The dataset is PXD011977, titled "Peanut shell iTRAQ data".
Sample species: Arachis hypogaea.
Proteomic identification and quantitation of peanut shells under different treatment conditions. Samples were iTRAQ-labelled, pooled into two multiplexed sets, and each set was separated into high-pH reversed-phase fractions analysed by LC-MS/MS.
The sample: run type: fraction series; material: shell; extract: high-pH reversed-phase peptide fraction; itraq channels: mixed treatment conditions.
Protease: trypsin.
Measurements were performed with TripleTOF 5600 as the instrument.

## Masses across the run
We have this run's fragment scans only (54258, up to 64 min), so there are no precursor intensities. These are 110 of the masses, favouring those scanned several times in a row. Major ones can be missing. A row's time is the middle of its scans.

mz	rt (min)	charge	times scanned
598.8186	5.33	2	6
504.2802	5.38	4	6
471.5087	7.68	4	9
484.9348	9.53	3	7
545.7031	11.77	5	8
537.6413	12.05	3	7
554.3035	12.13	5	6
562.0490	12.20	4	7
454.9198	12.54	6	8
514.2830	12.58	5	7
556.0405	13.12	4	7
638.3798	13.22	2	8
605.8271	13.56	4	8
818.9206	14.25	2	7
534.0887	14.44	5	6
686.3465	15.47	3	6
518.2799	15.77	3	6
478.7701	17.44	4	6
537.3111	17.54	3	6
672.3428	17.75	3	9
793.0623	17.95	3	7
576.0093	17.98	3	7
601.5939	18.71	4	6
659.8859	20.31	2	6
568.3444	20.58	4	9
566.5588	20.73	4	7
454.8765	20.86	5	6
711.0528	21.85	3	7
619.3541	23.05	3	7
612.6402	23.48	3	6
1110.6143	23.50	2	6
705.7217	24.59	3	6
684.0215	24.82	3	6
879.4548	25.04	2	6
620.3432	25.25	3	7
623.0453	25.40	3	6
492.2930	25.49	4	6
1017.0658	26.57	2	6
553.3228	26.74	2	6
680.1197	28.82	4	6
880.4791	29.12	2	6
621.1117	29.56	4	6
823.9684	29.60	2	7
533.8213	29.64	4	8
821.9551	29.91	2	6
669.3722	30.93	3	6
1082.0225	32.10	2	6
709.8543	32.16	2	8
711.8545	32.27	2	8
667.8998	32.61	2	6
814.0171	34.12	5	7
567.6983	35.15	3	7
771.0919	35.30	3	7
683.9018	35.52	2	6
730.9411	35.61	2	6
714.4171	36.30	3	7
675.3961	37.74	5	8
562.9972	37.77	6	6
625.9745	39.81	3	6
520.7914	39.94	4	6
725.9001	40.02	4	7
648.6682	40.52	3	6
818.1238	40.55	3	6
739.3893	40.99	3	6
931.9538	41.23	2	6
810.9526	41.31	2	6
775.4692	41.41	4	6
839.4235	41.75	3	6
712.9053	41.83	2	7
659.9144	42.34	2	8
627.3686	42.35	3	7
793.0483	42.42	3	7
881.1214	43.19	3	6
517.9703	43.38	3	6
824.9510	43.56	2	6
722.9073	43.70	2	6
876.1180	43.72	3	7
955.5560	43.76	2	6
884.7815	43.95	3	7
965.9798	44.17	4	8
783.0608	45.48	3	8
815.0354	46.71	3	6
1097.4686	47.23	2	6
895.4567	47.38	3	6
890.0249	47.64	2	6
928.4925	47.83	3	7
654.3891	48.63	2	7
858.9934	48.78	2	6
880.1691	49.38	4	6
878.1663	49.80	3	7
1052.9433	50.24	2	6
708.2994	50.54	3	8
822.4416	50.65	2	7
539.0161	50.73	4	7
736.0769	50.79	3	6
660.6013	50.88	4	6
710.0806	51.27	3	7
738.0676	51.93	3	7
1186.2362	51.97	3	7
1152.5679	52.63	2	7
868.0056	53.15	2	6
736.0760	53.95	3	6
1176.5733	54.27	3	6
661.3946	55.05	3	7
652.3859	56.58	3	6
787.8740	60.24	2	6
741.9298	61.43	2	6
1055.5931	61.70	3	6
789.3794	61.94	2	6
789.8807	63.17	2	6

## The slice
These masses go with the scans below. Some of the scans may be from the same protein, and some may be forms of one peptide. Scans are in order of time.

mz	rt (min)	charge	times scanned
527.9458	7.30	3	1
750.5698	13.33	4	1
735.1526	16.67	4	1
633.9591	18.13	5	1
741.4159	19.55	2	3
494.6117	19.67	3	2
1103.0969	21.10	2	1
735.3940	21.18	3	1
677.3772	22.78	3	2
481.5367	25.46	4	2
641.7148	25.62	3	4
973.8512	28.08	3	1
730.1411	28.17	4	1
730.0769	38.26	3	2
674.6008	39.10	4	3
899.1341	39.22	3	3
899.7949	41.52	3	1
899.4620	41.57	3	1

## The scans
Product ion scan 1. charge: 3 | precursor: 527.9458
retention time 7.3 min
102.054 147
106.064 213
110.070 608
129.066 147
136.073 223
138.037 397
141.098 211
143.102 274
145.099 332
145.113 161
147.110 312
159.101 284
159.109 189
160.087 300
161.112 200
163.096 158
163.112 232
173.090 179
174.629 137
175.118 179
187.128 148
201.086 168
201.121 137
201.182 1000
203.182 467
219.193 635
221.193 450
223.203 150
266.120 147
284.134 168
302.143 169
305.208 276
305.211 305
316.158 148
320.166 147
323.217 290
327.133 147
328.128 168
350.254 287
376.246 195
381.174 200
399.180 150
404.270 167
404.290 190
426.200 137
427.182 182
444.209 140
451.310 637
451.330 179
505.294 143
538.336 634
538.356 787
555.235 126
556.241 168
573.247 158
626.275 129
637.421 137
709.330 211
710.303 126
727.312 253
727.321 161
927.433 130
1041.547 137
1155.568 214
Leading candidate: QESVEATAEVSK(itraq8) (80%)
Source protein: 26S proteasome non-ATPase regulatory subunit 2 homolog (Ahy_A03g015199, A0A445E060), if the peptide is right
What each peak is:
| m/z | ion |
|---|---|
| 102.054 | imm. E |
| 305.211 | intact tag |
| 327.133 | b3-H2O |
| 426.200 | b4-H2O |
| 427.182 | b4-NH3 |
| 444.209 | b4 |
| 451.310 | y1 |
| 505.294 | y7²⁺ |
| 538.356 | y2 |
| 555.235 | b5-H2O |
| 573.247 | b5 |
| 626.275 | b6-H2O |
| 637.421 | y3 |
| 727.321 | b7-H2O |

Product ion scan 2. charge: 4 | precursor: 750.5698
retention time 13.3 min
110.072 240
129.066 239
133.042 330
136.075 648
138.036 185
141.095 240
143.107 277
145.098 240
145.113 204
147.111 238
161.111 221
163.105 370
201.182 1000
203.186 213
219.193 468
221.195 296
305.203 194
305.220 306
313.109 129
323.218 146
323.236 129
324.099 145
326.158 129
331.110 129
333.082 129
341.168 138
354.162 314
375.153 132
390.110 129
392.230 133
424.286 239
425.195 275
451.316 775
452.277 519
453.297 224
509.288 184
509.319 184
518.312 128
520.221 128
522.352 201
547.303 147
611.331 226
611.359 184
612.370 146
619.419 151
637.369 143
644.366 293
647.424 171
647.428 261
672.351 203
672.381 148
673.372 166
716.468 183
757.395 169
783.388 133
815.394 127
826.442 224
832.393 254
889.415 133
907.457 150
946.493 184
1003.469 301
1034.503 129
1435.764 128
Leading candidate: (itraq8)-FGYC(cam)GNTNDYC(cam)GDGC(cam)QSQC(cam)K(itraq8) (90%)
Source protein: chitinase (Ahy_A01g003889, A0A445EU47)
What each peak is:
| m/z | ion |
|---|---|
| 133.042 | imm. C(cam) |
| 136.075 | imm. Y |
| 333.082 | internal C(cam)GD |
| 390.110 | internal C(cam)GDG |
| 424.286 | a1 |
| 451.316 | y1 |
| 452.277 | b1 |
| 611.359 | y2 |
| 644.366 | a3 |
| 826.442 | y4 |
| 832.393 | b4 |
| 889.415 | b5 |
| 1003.469 | b6 |

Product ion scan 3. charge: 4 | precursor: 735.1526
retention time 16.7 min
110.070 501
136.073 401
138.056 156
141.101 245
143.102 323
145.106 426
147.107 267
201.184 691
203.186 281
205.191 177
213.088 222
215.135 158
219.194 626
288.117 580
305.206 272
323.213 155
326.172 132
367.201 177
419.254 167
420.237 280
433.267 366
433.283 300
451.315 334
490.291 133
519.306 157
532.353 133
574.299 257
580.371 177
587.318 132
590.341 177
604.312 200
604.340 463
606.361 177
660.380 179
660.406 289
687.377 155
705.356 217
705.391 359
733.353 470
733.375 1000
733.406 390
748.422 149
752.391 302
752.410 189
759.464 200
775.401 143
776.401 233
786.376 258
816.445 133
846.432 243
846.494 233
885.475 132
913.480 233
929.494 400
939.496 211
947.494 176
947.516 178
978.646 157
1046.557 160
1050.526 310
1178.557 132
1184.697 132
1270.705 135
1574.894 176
Leading candidate: (itraq8)-QGNEITISTDYNIK(itraq8)GDEK(itraq8) (99%)
Source protein: Pyruvate kinase (Ahy_A04g020321, A0A445DHF2)
What each peak is:
| m/z | ion |
|---|---|
| 136.073 | imm. Y |
| 433.267 | b1 |
| 451.315 | y1 |
| 490.291 | b2 |
| 580.371 | y2 |
| 587.318 | b3-NH3 |
| 604.340 | b3 |
| 733.375 | b4 |
| 752.410 | y4 |
| 929.494 | b6-H2O |
| 939.496 | y11²⁺ |
| 947.516 | b6 |
| 1046.557 | y13²⁺ |
| 1184.697 | y5 |
| 1574.894 | y8 |

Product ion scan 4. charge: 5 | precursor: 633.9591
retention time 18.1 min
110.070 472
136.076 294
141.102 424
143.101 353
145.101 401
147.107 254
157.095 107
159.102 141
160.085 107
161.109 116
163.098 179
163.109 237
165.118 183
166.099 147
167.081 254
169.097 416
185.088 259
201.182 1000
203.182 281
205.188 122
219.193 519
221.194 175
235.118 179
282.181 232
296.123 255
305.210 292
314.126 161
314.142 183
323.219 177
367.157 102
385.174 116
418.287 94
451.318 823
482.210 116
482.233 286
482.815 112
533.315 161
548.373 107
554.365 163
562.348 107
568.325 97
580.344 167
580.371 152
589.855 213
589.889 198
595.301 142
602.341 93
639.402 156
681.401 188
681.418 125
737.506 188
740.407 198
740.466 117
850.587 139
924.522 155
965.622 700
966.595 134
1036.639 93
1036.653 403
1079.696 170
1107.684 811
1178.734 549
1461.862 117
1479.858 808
Leading candidate: (itraq8)-K(itraq8)LDAAAVSDPAPSEPAIATATEK(itraq8) (99%)
Source protein: NAD(P)-binding domain-containing protein (Ahy_B03g068152, A0A445A8S7)
What each peak is:
| m/z | ion |
|---|---|
| 282.181 | internal PAI |
| 305.210 | intact tag |
| 451.318 | y1 |
| 562.348 | y2-H2O |
| 580.371 | y2 |
| 595.301 | internal PSEPAI |
| 639.402 | b7²⁺ |
| 681.401 | y3 |
| 737.506 | b1 |
| 850.587 | b2 |
| 924.522 | y6 |
| 965.622 | b3 |
| 1036.653 | b4 |
| 1079.696 | a5 |
| 1107.684 | b5 |
| 1178.734 | b6 |
| 1461.862 | b9-H2O |
| 1479.858 | b9 |

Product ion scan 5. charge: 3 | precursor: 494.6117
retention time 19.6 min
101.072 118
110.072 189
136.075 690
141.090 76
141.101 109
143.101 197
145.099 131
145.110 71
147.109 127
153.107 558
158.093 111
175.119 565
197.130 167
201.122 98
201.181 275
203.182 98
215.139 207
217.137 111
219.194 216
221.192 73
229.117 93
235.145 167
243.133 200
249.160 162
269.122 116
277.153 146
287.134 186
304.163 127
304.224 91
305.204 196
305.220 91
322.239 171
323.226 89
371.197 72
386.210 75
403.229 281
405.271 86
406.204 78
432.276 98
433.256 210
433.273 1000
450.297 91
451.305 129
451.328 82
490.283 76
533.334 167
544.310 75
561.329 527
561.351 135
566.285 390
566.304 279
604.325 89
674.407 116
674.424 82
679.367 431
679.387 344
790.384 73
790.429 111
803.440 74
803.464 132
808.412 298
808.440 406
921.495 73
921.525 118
Leading candidate: (itraq8)-QQLELYVER (99%)
Source protein: 26S proteasome non-ATPase regulatory subunit 2 homolog (Ahy_A03g015199, A0A445E060)
What each peak is:
| m/z | ion |
|---|---|
| 101.072 | imm. Q |
| 136.075 | imm. Y |
| 158.093 | y1-NH3 |
| 175.119 | y1 |
| 201.122 | internal VE-CO |
| 215.139 | internal LE-CO |
| 229.117 | internal VE |
| 243.133 | internal LE |
| 249.160 | internal LY-CO |
| 277.153 | internal LY |
| 287.134 | y2-NH3 |
| 304.163 | y2 |
| 386.210 | y3-NH3 |
| 403.229 | y3 |
| 405.271 | a1 |
| 433.273 | b1 |
| 533.334 | a2 |
| 544.310 | b2-NH3 |
| 561.329 | b2 |
| 566.285 | y4 |
| 674.407 | b3 |
| 679.387 | y5 |
| 803.464 | b4 |
| 808.412 | y6 |
| 921.495 | y7 |

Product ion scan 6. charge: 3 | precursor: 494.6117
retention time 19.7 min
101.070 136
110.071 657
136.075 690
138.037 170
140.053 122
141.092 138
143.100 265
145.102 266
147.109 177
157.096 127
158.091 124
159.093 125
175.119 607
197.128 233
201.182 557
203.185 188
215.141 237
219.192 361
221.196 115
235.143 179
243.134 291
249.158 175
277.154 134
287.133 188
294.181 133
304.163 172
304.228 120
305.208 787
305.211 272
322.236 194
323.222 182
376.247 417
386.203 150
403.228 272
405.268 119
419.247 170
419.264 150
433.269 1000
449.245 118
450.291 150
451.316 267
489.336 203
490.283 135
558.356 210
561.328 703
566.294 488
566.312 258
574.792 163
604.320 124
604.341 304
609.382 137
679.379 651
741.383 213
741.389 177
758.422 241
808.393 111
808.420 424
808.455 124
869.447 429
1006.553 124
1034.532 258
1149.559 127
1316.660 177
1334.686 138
Same precursor as scan 5 and at about the same time. Recurring here: that scan's b1, b2, y1, y2, y3, y4, y5 and y6.
Leading candidate: (itraq8)-QQLELYVER (99%)
Source protein: 26S proteasome non-ATPase regulatory subunit 2 homolog (Ahy_A03g015199, A0A445E060)
What each peak is:
| m/z | ion |
|---|---|
| 101.070 | imm. Q |
| 136.075 | imm. Y |
| 158.091 | y1-NH3 |
| 175.119 | y1 |
| 287.133 | y2-NH3 |
| 304.163 | y2 |
| 305.211 | intact tag |
| 386.203 | y3-NH3 |
| 403.228 | y3 |
| 433.269 | b1 |
| 561.328 | b2 |
| 566.294 | y4 |
| 679.379 | y5 |
| 808.420 | y6 |

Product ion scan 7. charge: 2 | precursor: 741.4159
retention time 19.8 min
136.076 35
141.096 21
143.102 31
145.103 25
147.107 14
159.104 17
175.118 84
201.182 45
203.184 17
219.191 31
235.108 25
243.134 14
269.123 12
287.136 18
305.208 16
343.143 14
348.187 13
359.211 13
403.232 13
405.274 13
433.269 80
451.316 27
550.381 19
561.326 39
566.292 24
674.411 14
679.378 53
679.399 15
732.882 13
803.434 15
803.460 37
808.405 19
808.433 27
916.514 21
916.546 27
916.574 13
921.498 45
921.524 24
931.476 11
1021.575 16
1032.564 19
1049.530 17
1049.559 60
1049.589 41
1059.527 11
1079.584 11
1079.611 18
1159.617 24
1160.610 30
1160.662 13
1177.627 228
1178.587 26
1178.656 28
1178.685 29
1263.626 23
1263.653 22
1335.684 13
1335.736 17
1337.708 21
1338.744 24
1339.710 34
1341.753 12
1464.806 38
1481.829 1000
Same neutral mass as scan 5, in a different charge state and at about the same time. Recurring here: that scan's b2, b3, b4, y1, y3, y4, y5 and y7.
Leading candidate: (itraq8)-QQLELYVER (99%)
Source protein: 26S proteasome non-ATPase regulatory subunit 2 homolog (Ahy_A03g015199, A0A445E060)
What each peak is:
| m/z | ion |
|---|---|
| 136.076 | imm. Y |
| 175.118 | y1 |
| 287.136 | y2-NH3 |
| 403.232 | y3 |
| 405.274 | a1 |
| 433.269 | b1 |
| 561.326 | b2 |
| 566.292 | y4 |
| 674.411 | b3 |
| 679.378 | y5 |
| 803.460 | b4 |
| 808.433 | y6 |
| 916.546 | b5 |
| 921.498 | y7 |
| 1049.559 | y8 |
| 1079.611 | b6 |
| 1160.662 | b7-H2O |
| 1178.685 | b7 |
| 1481.829 | precursor |

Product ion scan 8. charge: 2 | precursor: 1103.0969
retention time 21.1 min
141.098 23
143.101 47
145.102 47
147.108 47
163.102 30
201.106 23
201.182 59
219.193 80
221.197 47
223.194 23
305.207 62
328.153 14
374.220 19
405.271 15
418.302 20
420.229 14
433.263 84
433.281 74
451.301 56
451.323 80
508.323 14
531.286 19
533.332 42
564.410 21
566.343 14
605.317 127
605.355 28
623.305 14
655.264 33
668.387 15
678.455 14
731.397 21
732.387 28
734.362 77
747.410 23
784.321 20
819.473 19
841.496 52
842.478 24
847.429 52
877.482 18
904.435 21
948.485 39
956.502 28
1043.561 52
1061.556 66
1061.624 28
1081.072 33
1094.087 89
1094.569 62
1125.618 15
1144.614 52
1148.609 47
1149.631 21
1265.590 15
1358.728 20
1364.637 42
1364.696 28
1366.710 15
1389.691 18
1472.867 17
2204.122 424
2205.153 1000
Leading candidate: (itraq8)-QGN(deam)EITISTDYNIK(itraq8) (95%)
Source protein: Pyruvate kinase (Ahy_A04g020321, A0A445DHF2)
What each peak is:
| m/z | ion |
|---|---|
| 405.271 | a1 |
| 433.263 | b1 |
| 451.323 | y1 |
| 564.410 | y2 |
| 605.317 | b3 |
| 678.455 | y3 |
| 734.362 | b4 |
| 841.496 | y4 |
| 948.485 | b6 |
| 1043.561 | b7-H2O |
| 1094.087 | precursor-H2O²⁺ |
| 1094.569 | precursor-NH3²⁺ |
| 1144.614 | y7 |
| 1148.609 | b8 |
| 1358.728 | y9 |
| 1364.696 | b10 |

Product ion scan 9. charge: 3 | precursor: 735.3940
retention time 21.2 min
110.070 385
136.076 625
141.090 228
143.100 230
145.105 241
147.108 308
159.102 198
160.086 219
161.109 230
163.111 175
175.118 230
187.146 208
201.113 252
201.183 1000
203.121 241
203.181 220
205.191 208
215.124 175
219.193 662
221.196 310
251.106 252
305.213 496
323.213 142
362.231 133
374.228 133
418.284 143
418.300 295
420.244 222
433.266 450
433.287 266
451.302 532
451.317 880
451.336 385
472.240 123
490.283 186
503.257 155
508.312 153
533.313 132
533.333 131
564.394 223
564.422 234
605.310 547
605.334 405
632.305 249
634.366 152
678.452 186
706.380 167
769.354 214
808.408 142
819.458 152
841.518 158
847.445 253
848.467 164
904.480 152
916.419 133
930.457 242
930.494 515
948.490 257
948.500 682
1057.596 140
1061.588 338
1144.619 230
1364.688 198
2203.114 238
Compared with scan 8, this peptide measures about 1.02 Da lighter. The peaks in common include that scan's b1, y1, y3 and y7.
Leading candidate: (itraq8)-QGNEITISTDYNIK(itraq8) (90%)
Source protein: Pyruvate kinase (Ahy_A04g020321, A0A445DHF2)
What each peak is:
| m/z | ion |
|---|---|
| 136.076 | imm. Y |
| 305.213 | intact tag |
| 433.266 | b1 |
| 451.317 | y1 |
| 564.394 | y2 |
| 678.452 | y3 |
| 841.518 | y4 |
| 930.494 | b6-NH3 |
| 1057.596 | y6 |
| 1144.619 | y7 |

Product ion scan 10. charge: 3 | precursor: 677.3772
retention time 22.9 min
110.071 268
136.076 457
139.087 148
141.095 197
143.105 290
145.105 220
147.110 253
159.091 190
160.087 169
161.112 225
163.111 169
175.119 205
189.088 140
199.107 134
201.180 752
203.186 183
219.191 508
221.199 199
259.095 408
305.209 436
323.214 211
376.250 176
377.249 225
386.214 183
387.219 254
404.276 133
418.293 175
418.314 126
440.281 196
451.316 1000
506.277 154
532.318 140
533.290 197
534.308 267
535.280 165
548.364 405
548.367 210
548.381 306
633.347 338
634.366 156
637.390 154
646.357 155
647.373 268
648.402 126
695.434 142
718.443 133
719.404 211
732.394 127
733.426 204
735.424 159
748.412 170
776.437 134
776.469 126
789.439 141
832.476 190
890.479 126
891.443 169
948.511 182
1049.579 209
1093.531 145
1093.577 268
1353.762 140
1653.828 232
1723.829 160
Leading candidate: (itraq8)-TQIESTEIEFPK(itraq8) (99%)
Source protein: Golgi to ER traffic protein (Ahy_B09g099121, A0A444XSX9)
What each peak is:
| m/z | ion |
|---|---|
| 305.209 | intact tag |
| 451.316 | y1 |
| 534.308 | b2 |
| 548.367 | y2 |
| 695.434 | y3 |
| 776.437 | b4 |
| 1049.579 | y6-NH3 |
| 1093.577 | b7 |

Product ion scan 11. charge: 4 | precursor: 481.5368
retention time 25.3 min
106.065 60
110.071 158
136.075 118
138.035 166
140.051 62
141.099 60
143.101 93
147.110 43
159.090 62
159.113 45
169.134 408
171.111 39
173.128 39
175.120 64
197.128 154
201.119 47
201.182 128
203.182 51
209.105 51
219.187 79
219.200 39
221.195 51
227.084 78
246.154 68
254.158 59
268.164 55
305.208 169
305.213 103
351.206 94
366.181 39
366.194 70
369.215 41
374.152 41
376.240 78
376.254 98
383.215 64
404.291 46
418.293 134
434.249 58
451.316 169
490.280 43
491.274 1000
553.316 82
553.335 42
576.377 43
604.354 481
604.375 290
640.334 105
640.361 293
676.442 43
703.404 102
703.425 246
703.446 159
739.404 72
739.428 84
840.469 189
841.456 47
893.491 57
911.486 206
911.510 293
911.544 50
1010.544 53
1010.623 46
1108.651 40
Leading candidate: (itraq8)-ADLVIPVATVSAVHAR (99%)
Source protein: FHA domain-containing protein (Ahy_B04g068997, A0A444ZBC4)
What each peak is:
| m/z | ion |
|---|---|
| 110.071 | imm. H |
| 169.134 | internal PV-CO |
| 171.111 | internal VA |
| 175.120 | y1 |
| 197.128 | internal PV |
| 209.105 | internal HA |
| 246.154 | y2 |
| 268.164 | internal PVA |
| 305.213 | intact tag |
| 366.194 | y3-NH3 |
| 369.215 | internal PVAT |
| 376.254 | b1 |
| 383.215 | y3 |
| 491.274 | b2 |
| 553.316 | y5 |
| 576.377 | a3 |
| 604.354 | b3 |
| 640.361 | y6 |
| 703.425 | b4 |
| 739.428 | y7 |
| 840.469 | y8 |
| 893.491 | y9-H2O |
| 911.510 | y9 |

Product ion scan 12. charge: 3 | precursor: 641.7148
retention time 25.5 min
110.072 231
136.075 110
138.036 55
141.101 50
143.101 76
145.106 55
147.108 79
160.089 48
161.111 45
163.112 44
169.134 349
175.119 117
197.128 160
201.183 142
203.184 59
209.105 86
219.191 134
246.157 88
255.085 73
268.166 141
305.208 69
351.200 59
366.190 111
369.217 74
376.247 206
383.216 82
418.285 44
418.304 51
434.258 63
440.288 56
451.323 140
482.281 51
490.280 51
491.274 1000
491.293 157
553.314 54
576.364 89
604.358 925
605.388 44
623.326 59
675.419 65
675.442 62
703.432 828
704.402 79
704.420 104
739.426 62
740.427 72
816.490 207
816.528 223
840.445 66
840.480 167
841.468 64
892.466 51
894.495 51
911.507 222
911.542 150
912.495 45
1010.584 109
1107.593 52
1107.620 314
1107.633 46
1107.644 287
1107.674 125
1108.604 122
The same neutral mass as scan 11, at another charge and at about the same time. Shared peaks include scan 11's b4, y1, y2, y3, y5, y7, y8 and y9.
Leading candidate: (itraq8)-ADLVIPVATVSAVHAR (99%)
Source protein: FHA domain-containing protein (Ahy_B04g068997, A0A444ZBC4)
What each peak is:
| m/z | ion |
|---|---|
| 110.072 | imm. H |
| 169.134 | internal PV-CO |
| 175.119 | y1 |
| 197.128 | internal PV |
| 209.105 | internal HA |
| 246.157 | y2 |
| 268.166 | internal PVA |
| 366.190 | y3-NH3 |
| 369.217 | internal PVAT |
| 376.247 | b1 |
| 383.216 | y3 |
| 482.281 | y4 |
| 491.274 | b2 |
| 553.314 | y5 |
| 576.364 | a3 |
| 604.358 | b3 |
| 623.326 | y6-NH3 |
| 703.432 | b4 |
| 739.426 | y7 |
| 816.528 | b5 |
| 840.480 | y8 |
| 894.495 | y9-NH3 |
| 911.507 | y9 |
| 1010.584 | y10 |
| 1107.633 | y11 |

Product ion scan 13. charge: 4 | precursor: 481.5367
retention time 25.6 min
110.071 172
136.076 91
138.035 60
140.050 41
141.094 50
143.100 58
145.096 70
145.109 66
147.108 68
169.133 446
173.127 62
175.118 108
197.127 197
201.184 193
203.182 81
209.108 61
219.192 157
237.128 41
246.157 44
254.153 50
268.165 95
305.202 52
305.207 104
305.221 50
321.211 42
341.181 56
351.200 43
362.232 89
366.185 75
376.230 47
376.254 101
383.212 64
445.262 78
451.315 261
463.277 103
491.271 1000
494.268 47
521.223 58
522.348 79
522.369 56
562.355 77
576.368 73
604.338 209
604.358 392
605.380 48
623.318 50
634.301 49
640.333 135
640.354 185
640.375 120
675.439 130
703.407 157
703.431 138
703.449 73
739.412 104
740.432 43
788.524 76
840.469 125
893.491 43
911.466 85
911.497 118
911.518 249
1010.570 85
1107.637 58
Same precursor as scan 11 and at about the same time. Shared peaks include that scan's b4, y1, y2, y3, y6, y7, y8 and y9.
Leading candidate: (itraq8)-ADLVIPVATVSAVHAR (99%)
Source protein: FHA domain-containing protein (Ahy_B04g068997, A0A444ZBC4)
What each peak is:
| m/z | ion |
|---|---|
| 110.071 | imm. H |
| 169.133 | internal PV-CO |
| 175.118 | y1 |
| 197.127 | internal PV |
| 246.157 | y2 |
| 268.165 | internal PVA |
| 366.185 | y3-NH3 |
| 376.254 | b1 |
| 383.212 | y3 |
| 463.277 | a2 |
| 491.271 | b2 |
| 576.368 | a3 |
| 604.358 | b3 |
| 623.318 | y6-NH3 |
| 640.354 | y6 |
| 703.431 | b4 |
| 739.412 | y7 |
| 840.469 | y8 |
| 893.491 | y9-H2O |
| 911.497 | y9 |
| 1010.570 | y10 |
| 1107.637 | y11 |

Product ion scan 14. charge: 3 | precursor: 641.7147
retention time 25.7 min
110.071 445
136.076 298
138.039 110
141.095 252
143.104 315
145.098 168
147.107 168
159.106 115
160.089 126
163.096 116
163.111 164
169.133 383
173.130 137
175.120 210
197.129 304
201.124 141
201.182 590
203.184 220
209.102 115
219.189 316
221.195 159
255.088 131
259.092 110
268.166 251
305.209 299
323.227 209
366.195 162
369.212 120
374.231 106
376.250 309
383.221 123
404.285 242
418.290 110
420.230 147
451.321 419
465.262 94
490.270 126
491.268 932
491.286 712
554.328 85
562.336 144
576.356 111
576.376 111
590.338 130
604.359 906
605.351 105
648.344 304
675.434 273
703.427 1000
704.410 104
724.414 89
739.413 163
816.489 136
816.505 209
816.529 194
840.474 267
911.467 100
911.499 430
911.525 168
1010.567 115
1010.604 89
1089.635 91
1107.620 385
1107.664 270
Same precursor as scan 12 and at about the same time. Recurring here: scan 12's b4, y1, y3, y7, y8, y9, y10 and y11.
Leading candidate: (itraq8)-ADLVIPVATVSAVHAR (99%)
Source protein: FHA domain-containing protein (Ahy_B04g068997, A0A444ZBC4)
What each peak is:
| m/z | ion |
|---|---|
| 110.071 | imm. H |
| 175.120 | y1 |
| 268.166 | internal PVA |
| 366.195 | y3-NH3 |
| 369.212 | internal PVAT |
| 376.250 | b1 |
| 383.221 | y3 |
| 465.262 | y4-NH3 |
| 491.268 | b2 |
| 554.328 | y11²⁺ |
| 576.376 | a3 |
| 604.359 | b3 |
| 675.434 | a4 |
| 703.427 | b4 |
| 739.413 | y7 |
| 816.505 | b5 |
| 840.474 | y8 |
| 911.499 | y9 |
| 1010.567 | y10 |
| 1089.635 | y11-H2O |
| 1107.620 | y11 |

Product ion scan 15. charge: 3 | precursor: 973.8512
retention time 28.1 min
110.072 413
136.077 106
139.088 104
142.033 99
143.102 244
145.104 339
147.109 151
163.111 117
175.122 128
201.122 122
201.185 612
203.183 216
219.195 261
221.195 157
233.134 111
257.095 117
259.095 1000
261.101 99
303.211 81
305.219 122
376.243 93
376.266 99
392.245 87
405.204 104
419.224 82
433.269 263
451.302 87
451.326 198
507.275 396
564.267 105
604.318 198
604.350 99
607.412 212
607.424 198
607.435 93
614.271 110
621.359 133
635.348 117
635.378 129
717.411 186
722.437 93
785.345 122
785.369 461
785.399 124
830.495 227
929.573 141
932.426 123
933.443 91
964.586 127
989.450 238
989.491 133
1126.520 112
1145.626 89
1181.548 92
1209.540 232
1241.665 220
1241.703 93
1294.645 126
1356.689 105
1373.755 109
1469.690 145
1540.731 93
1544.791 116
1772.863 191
Leading candidate: (itraq8)-QGNLLVTDLDSTN(deam)GTFVDDK(itraq8)R picked at isotope +2 (90%)
Source protein: FHA domain-containing protein (Ahy_B04g068997, A0A444ZBC4)
What each peak is:
| m/z | ion |
|---|---|
| 175.122 | y1 |
| 433.269 | b1 |
| 604.318 | b3 |
| 607.424 | y2 |
| 717.411 | b4 |
| 722.437 | y3 |
| 830.495 | b5 |
| 929.573 | b6 |
| 1145.626 | b8 |
| 1241.665 | y8 |
| 1241.703 | b9-NH3 |
| 1356.689 | y9 |
| 1373.755 | b10 |
| 1544.791 | y11 |
| 1772.863 | y13 |

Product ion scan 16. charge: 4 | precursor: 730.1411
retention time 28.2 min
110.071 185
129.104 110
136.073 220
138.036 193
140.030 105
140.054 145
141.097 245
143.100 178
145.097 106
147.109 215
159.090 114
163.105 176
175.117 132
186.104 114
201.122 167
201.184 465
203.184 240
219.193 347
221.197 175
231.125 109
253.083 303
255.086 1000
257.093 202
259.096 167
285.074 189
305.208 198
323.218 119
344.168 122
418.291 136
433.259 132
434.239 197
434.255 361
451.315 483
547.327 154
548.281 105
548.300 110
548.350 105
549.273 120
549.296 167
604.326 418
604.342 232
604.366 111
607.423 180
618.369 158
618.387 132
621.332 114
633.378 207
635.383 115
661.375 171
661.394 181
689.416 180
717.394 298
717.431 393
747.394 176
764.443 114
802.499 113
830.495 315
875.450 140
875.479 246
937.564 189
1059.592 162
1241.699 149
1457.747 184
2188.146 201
Leading candidate: unknown

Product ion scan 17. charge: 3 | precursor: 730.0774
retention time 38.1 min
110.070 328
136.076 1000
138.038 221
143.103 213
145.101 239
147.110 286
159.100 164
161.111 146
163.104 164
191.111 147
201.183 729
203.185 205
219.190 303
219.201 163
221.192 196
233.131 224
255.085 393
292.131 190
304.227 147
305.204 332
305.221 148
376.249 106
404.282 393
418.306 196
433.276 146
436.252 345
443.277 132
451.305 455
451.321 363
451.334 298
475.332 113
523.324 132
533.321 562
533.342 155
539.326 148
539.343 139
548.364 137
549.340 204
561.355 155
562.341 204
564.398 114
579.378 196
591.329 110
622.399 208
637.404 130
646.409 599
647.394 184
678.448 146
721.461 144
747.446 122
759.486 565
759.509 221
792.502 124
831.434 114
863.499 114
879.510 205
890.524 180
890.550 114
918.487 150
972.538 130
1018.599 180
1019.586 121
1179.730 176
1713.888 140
Leading candidate: (itraq8)-VELLMQYQSNVQK(itraq8) (99%)
Source protein: Acyl-coenzyme A oxidase (Ahy_A01g002915, A0A445ES50)
What each peak is:
| m/z | ion |
|---|---|
| 136.076 | imm. Y |
| 404.282 | b1 |
| 451.321 | y1 |
| 533.321 | b2 |
| 562.341 | y2-NH3 |
| 579.378 | y2 |
| 646.409 | b3 |
| 678.448 | y3 |
| 759.486 | b4 |
| 792.502 | y4 |
| 879.510 | y5 |
| 890.524 | b5 |
| 1018.599 | b6 |

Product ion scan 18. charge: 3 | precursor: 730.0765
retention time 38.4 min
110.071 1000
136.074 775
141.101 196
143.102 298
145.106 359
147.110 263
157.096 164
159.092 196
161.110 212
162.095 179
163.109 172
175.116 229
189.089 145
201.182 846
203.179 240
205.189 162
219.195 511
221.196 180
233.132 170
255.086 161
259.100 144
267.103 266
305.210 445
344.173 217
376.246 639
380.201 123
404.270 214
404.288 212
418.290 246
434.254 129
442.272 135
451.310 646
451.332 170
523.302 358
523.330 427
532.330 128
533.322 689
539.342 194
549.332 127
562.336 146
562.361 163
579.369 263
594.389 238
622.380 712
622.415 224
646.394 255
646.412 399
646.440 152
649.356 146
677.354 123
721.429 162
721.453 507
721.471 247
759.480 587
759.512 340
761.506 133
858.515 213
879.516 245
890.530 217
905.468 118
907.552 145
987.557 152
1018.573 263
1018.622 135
The same precursor as scan 17 and at about the same time. Shared peaks include that scan's b1, b2, b3, b4, b5, y1, y2 and y5.
Leading candidate: (itraq8)-VELLMQYQSNVQK(itraq8) (99%)
Source protein: Acyl-coenzyme A oxidase (Ahy_A01g002915, A0A445ES50)
What each peak is:
| m/z | ion |
|---|---|
| 136.074 | imm. Y |
| 305.210 | intact tag |
| 404.288 | b1 |
| 451.310 | y1 |
| 533.322 | b2 |
| 562.361 | y2-NH3 |
| 579.369 | y2 |
| 646.412 | b3 |
| 759.480 | b4 |
| 879.516 | y5 |
| 890.530 | b5 |
| 1018.573 | b6 |

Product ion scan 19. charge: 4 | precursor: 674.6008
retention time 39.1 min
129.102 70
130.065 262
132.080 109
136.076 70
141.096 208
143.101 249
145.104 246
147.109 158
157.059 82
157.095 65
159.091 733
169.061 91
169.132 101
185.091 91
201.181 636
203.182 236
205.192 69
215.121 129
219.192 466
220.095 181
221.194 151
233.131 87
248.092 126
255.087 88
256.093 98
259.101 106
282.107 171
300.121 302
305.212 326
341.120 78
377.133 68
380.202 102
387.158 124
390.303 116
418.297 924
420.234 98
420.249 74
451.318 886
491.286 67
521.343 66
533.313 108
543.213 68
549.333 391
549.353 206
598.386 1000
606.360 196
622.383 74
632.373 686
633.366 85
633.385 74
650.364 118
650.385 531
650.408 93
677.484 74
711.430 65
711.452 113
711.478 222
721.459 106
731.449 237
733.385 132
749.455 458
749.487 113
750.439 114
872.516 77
Leading candidate: (itraq8)-LMTVPSDSSSSGSSGNWLFK(itraq8) (90%)
Source protein: 26S proteasome non-ATPase regulatory subunit 2 homolog (Ahy_A03g015199, A0A445E060)
What each peak is:
| m/z | ion |
|---|---|
| 157.095 | internal PS-CO |
| 159.091 | imm. W |
| 185.091 | internal PS |
| 282.107 | internal PSD-H2O |
| 300.121 | internal PSD |
| 305.212 | intact tag |
| 377.133 | internal SDSS |
| 390.303 | a1 |
| 418.297 | b1 |
| 451.318 | y1 |
| 521.343 | a2 |
| 549.333 | b2 |
| 598.386 | y2 |
| 632.373 | b3-H2O |
| 650.385 | b3 |
| 711.478 | y3 |
| 721.459 | a4 |
| 731.449 | b4-H2O |
| 749.455 | b4 |

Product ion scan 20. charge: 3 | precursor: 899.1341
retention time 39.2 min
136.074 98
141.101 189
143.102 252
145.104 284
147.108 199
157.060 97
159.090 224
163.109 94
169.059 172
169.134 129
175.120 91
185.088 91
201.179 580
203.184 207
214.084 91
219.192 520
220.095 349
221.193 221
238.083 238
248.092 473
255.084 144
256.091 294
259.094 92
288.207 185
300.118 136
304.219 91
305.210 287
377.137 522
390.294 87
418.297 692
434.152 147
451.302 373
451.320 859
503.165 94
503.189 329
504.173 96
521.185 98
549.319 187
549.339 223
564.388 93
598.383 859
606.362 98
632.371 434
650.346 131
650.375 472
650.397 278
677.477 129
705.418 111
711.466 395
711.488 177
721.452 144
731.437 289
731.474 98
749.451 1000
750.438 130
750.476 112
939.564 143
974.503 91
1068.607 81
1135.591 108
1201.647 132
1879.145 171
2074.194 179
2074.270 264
Same neutral mass as scan 19, at another charge and at about the same time. Shared peaks include scan 19's b1, b2, b3, b4, y1, y2 and y3.
Leading candidate: (itraq8)-LMTVPSDSSSSGSSGNWLFK(itraq8) (99%)
Source protein: 26S proteasome non-ATPase regulatory subunit 2 homolog (Ahy_A03g015199, A0A445E060)
What each peak is:
| m/z | ion |
|---|---|
| 159.090 | imm. W |
| 300.118 | internal PSD |
| 305.210 | intact tag |
| 390.294 | a1 |
| 418.297 | b1 |
| 451.320 | y1 |
| 549.339 | b2 |
| 598.383 | y2 |
| 632.371 | b3-H2O |
| 650.346 | y9²⁺ |
| 650.375 | b3 |
| 711.466 | y3 |
| 721.452 | a4 |
| 731.437 | b4-H2O |
| 749.451 | b4 |
| 1068.607 | y6 |
| 1135.591 | b8 |

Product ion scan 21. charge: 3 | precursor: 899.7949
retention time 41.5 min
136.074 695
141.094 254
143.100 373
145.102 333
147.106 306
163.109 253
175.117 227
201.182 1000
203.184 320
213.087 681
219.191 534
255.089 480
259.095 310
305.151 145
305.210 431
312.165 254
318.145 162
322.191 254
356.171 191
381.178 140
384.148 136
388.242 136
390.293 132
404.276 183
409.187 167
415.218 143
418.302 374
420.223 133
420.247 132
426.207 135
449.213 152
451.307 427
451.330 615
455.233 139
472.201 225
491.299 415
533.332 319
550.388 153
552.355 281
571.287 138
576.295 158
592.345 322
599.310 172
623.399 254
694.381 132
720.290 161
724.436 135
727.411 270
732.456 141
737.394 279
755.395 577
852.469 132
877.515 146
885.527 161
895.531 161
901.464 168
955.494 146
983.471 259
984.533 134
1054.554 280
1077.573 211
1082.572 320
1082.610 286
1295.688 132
Leading candidate: (itraq8)-WTYPMVPDVMNYGNTATK(itraq8) picked at isotope +1 (60%)
Source protein: Translation initiation factor eIF2B subunit epsilon (Ahy_A06g027457, A0A445CNQ1), if the peptide is right
What each peak is:
| m/z | ion |
|---|---|
| 136.074 | imm. Y |
| 451.330 | y1 |
| 491.299 | b1 |
| 552.355 | y2 |
| 592.345 | b2 |
| 623.399 | y3 |
| 727.411 | a3 |
| 737.394 | b3-H2O |
| 755.395 | b3 |
| 852.469 | b4 |
| 877.515 | y6-H2O |
| 895.531 | y6 |
| 1082.572 | b6 |

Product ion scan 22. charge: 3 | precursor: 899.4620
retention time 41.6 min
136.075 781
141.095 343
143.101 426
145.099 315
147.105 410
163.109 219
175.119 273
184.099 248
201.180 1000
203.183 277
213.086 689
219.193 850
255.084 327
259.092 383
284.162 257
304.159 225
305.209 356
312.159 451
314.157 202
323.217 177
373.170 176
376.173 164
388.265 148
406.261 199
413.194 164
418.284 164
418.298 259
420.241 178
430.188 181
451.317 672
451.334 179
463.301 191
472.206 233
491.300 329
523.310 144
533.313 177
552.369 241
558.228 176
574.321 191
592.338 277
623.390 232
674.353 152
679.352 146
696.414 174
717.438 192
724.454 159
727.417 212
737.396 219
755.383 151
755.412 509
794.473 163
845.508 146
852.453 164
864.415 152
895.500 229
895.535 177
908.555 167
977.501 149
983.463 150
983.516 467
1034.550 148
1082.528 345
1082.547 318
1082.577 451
Leading candidate: (itraq8)-WTYPMVPDVMNYGNTATK(itraq8) (99%)
Source protein: Translation initiation factor eIF2B subunit epsilon (Ahy_A06g027457, A0A445CNQ1)
What each peak is:
| m/z | ion |
|---|---|
| 136.075 | imm. Y |
| 312.159 | internal VPD |
| 451.317 | y1 |
| 463.301 | a1 |
| 491.300 | b1 |
| 552.369 | y2 |
| 574.321 | b2-H2O |
| 592.338 | b2 |
| 724.454 | y4 |
| 727.417 | a3 |
| 737.396 | b3-H2O |
| 755.412 | b3 |
| 852.453 | b4 |
| 895.500 | y6 |
| 1082.577 | b6 |

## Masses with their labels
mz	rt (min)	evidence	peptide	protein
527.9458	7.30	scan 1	QESVEATAEVSK(itraq8) (uncertain)	26S proteasome non-ATPase regulatory subunit 2 homolog (A0A445E060), if the peptide is right
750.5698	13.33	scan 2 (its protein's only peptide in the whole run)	(itraq8)-FGYC(cam)GNTNDYC(cam)GDGC(cam)QSQC(cam)K(itraq8)	chitinase (A0A445EU47) (rests on one peptide)
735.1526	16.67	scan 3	(itraq8)-QGNEITISTDYNIK(itraq8)GDEK(itraq8)	Pyruvate kinase (A0A445DHF2)
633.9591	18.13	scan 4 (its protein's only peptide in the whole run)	(itraq8)-K(itraq8)LDAAAVSDPAPSEPAIATATEK(itraq8)	NAD(P)-binding domain-containing protein (A0A445A8S7) (rests on one peptide)
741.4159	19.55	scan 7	(itraq8)-QQLELYVER	26S proteasome non-ATPase regulatory subunit 2 homolog (A0A445E060)
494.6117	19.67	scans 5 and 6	(itraq8)-QQLELYVER	26S proteasome non-ATPase regulatory subunit 2 homolog (A0A445E060)
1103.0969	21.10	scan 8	(itraq8)-QGN(deam)EITISTDYNIK(itraq8)	Pyruvate kinase (A0A445DHF2)
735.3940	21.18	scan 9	(itraq8)-QGNEITISTDYNIK(itraq8)	Pyruvate kinase (A0A445DHF2)
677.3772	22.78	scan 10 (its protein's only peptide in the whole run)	(itraq8)-TQIESTEIEFPK(itraq8)	Golgi to ER traffic protein (A0A444XSX9) (rests on one peptide)
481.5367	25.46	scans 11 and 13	(itraq8)-ADLVIPVATVSAVHAR	FHA domain-containing protein (A0A444ZBC4)
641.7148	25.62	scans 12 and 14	(itraq8)-ADLVIPVATVSAVHAR	FHA domain-containing protein (A0A444ZBC4)
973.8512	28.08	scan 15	(itraq8)-QGNLLVTDLDSTN(deam)GTFVDDK(itraq8)R picked at isotope +2	FHA domain-containing protein (A0A444ZBC4)
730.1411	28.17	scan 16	unknown	-
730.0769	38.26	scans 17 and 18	(itraq8)-VELLMQYQSNVQK(itraq8)	Acyl-coenzyme A oxidase (A0A445ES50)
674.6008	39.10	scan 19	(itraq8)-LMTVPSDSSSSGSSGNWLFK(itraq8)	26S proteasome non-ATPase regulatory subunit 2 homolog (A0A445E060)
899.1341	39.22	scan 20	(itraq8)-LMTVPSDSSSSGSSGNWLFK(itraq8)	26S proteasome non-ATPase regulatory subunit 2 homolog (A0A445E060)
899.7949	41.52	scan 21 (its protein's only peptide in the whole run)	(itraq8)-WTYPMVPDVMNYGNTATK(itraq8) picked at isotope +1 (uncertain)	Translation initiation factor eIF2B subunit epsilon (A0A445CNQ1), if the peptide is right (rests on one peptide)
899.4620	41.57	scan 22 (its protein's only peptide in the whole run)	(itraq8)-WTYPMVPDVMNYGNTATK(itraq8)	Translation initiation factor eIF2B subunit epsilon (A0A445CNQ1) (rests on one peptide)

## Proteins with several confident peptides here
- Scans 3, 8 and 9: 2 peptides of Pyruvate kinase (Ahy_A04g020321, A0A445DHF2). These scans cover residues 102-119 of its 507 residues.
- Scans 5, 6, 7, 19 and 20: 2 peptides of 26S proteasome non-ATPase regulatory subunit 2 homolog (Ahy_A03g015199, A0A445E060). These scans cover residues 45-53 and 385-404 of its 889 residues. Scan 1 may belong here too.
- Scans 11, 12, 13, 14 and 15: 2 peptides of FHA domain-containing protein (Ahy_B04g068997, A0A444ZBC4). These scans cover residues 112-127 and 132-152 of its 210 residues.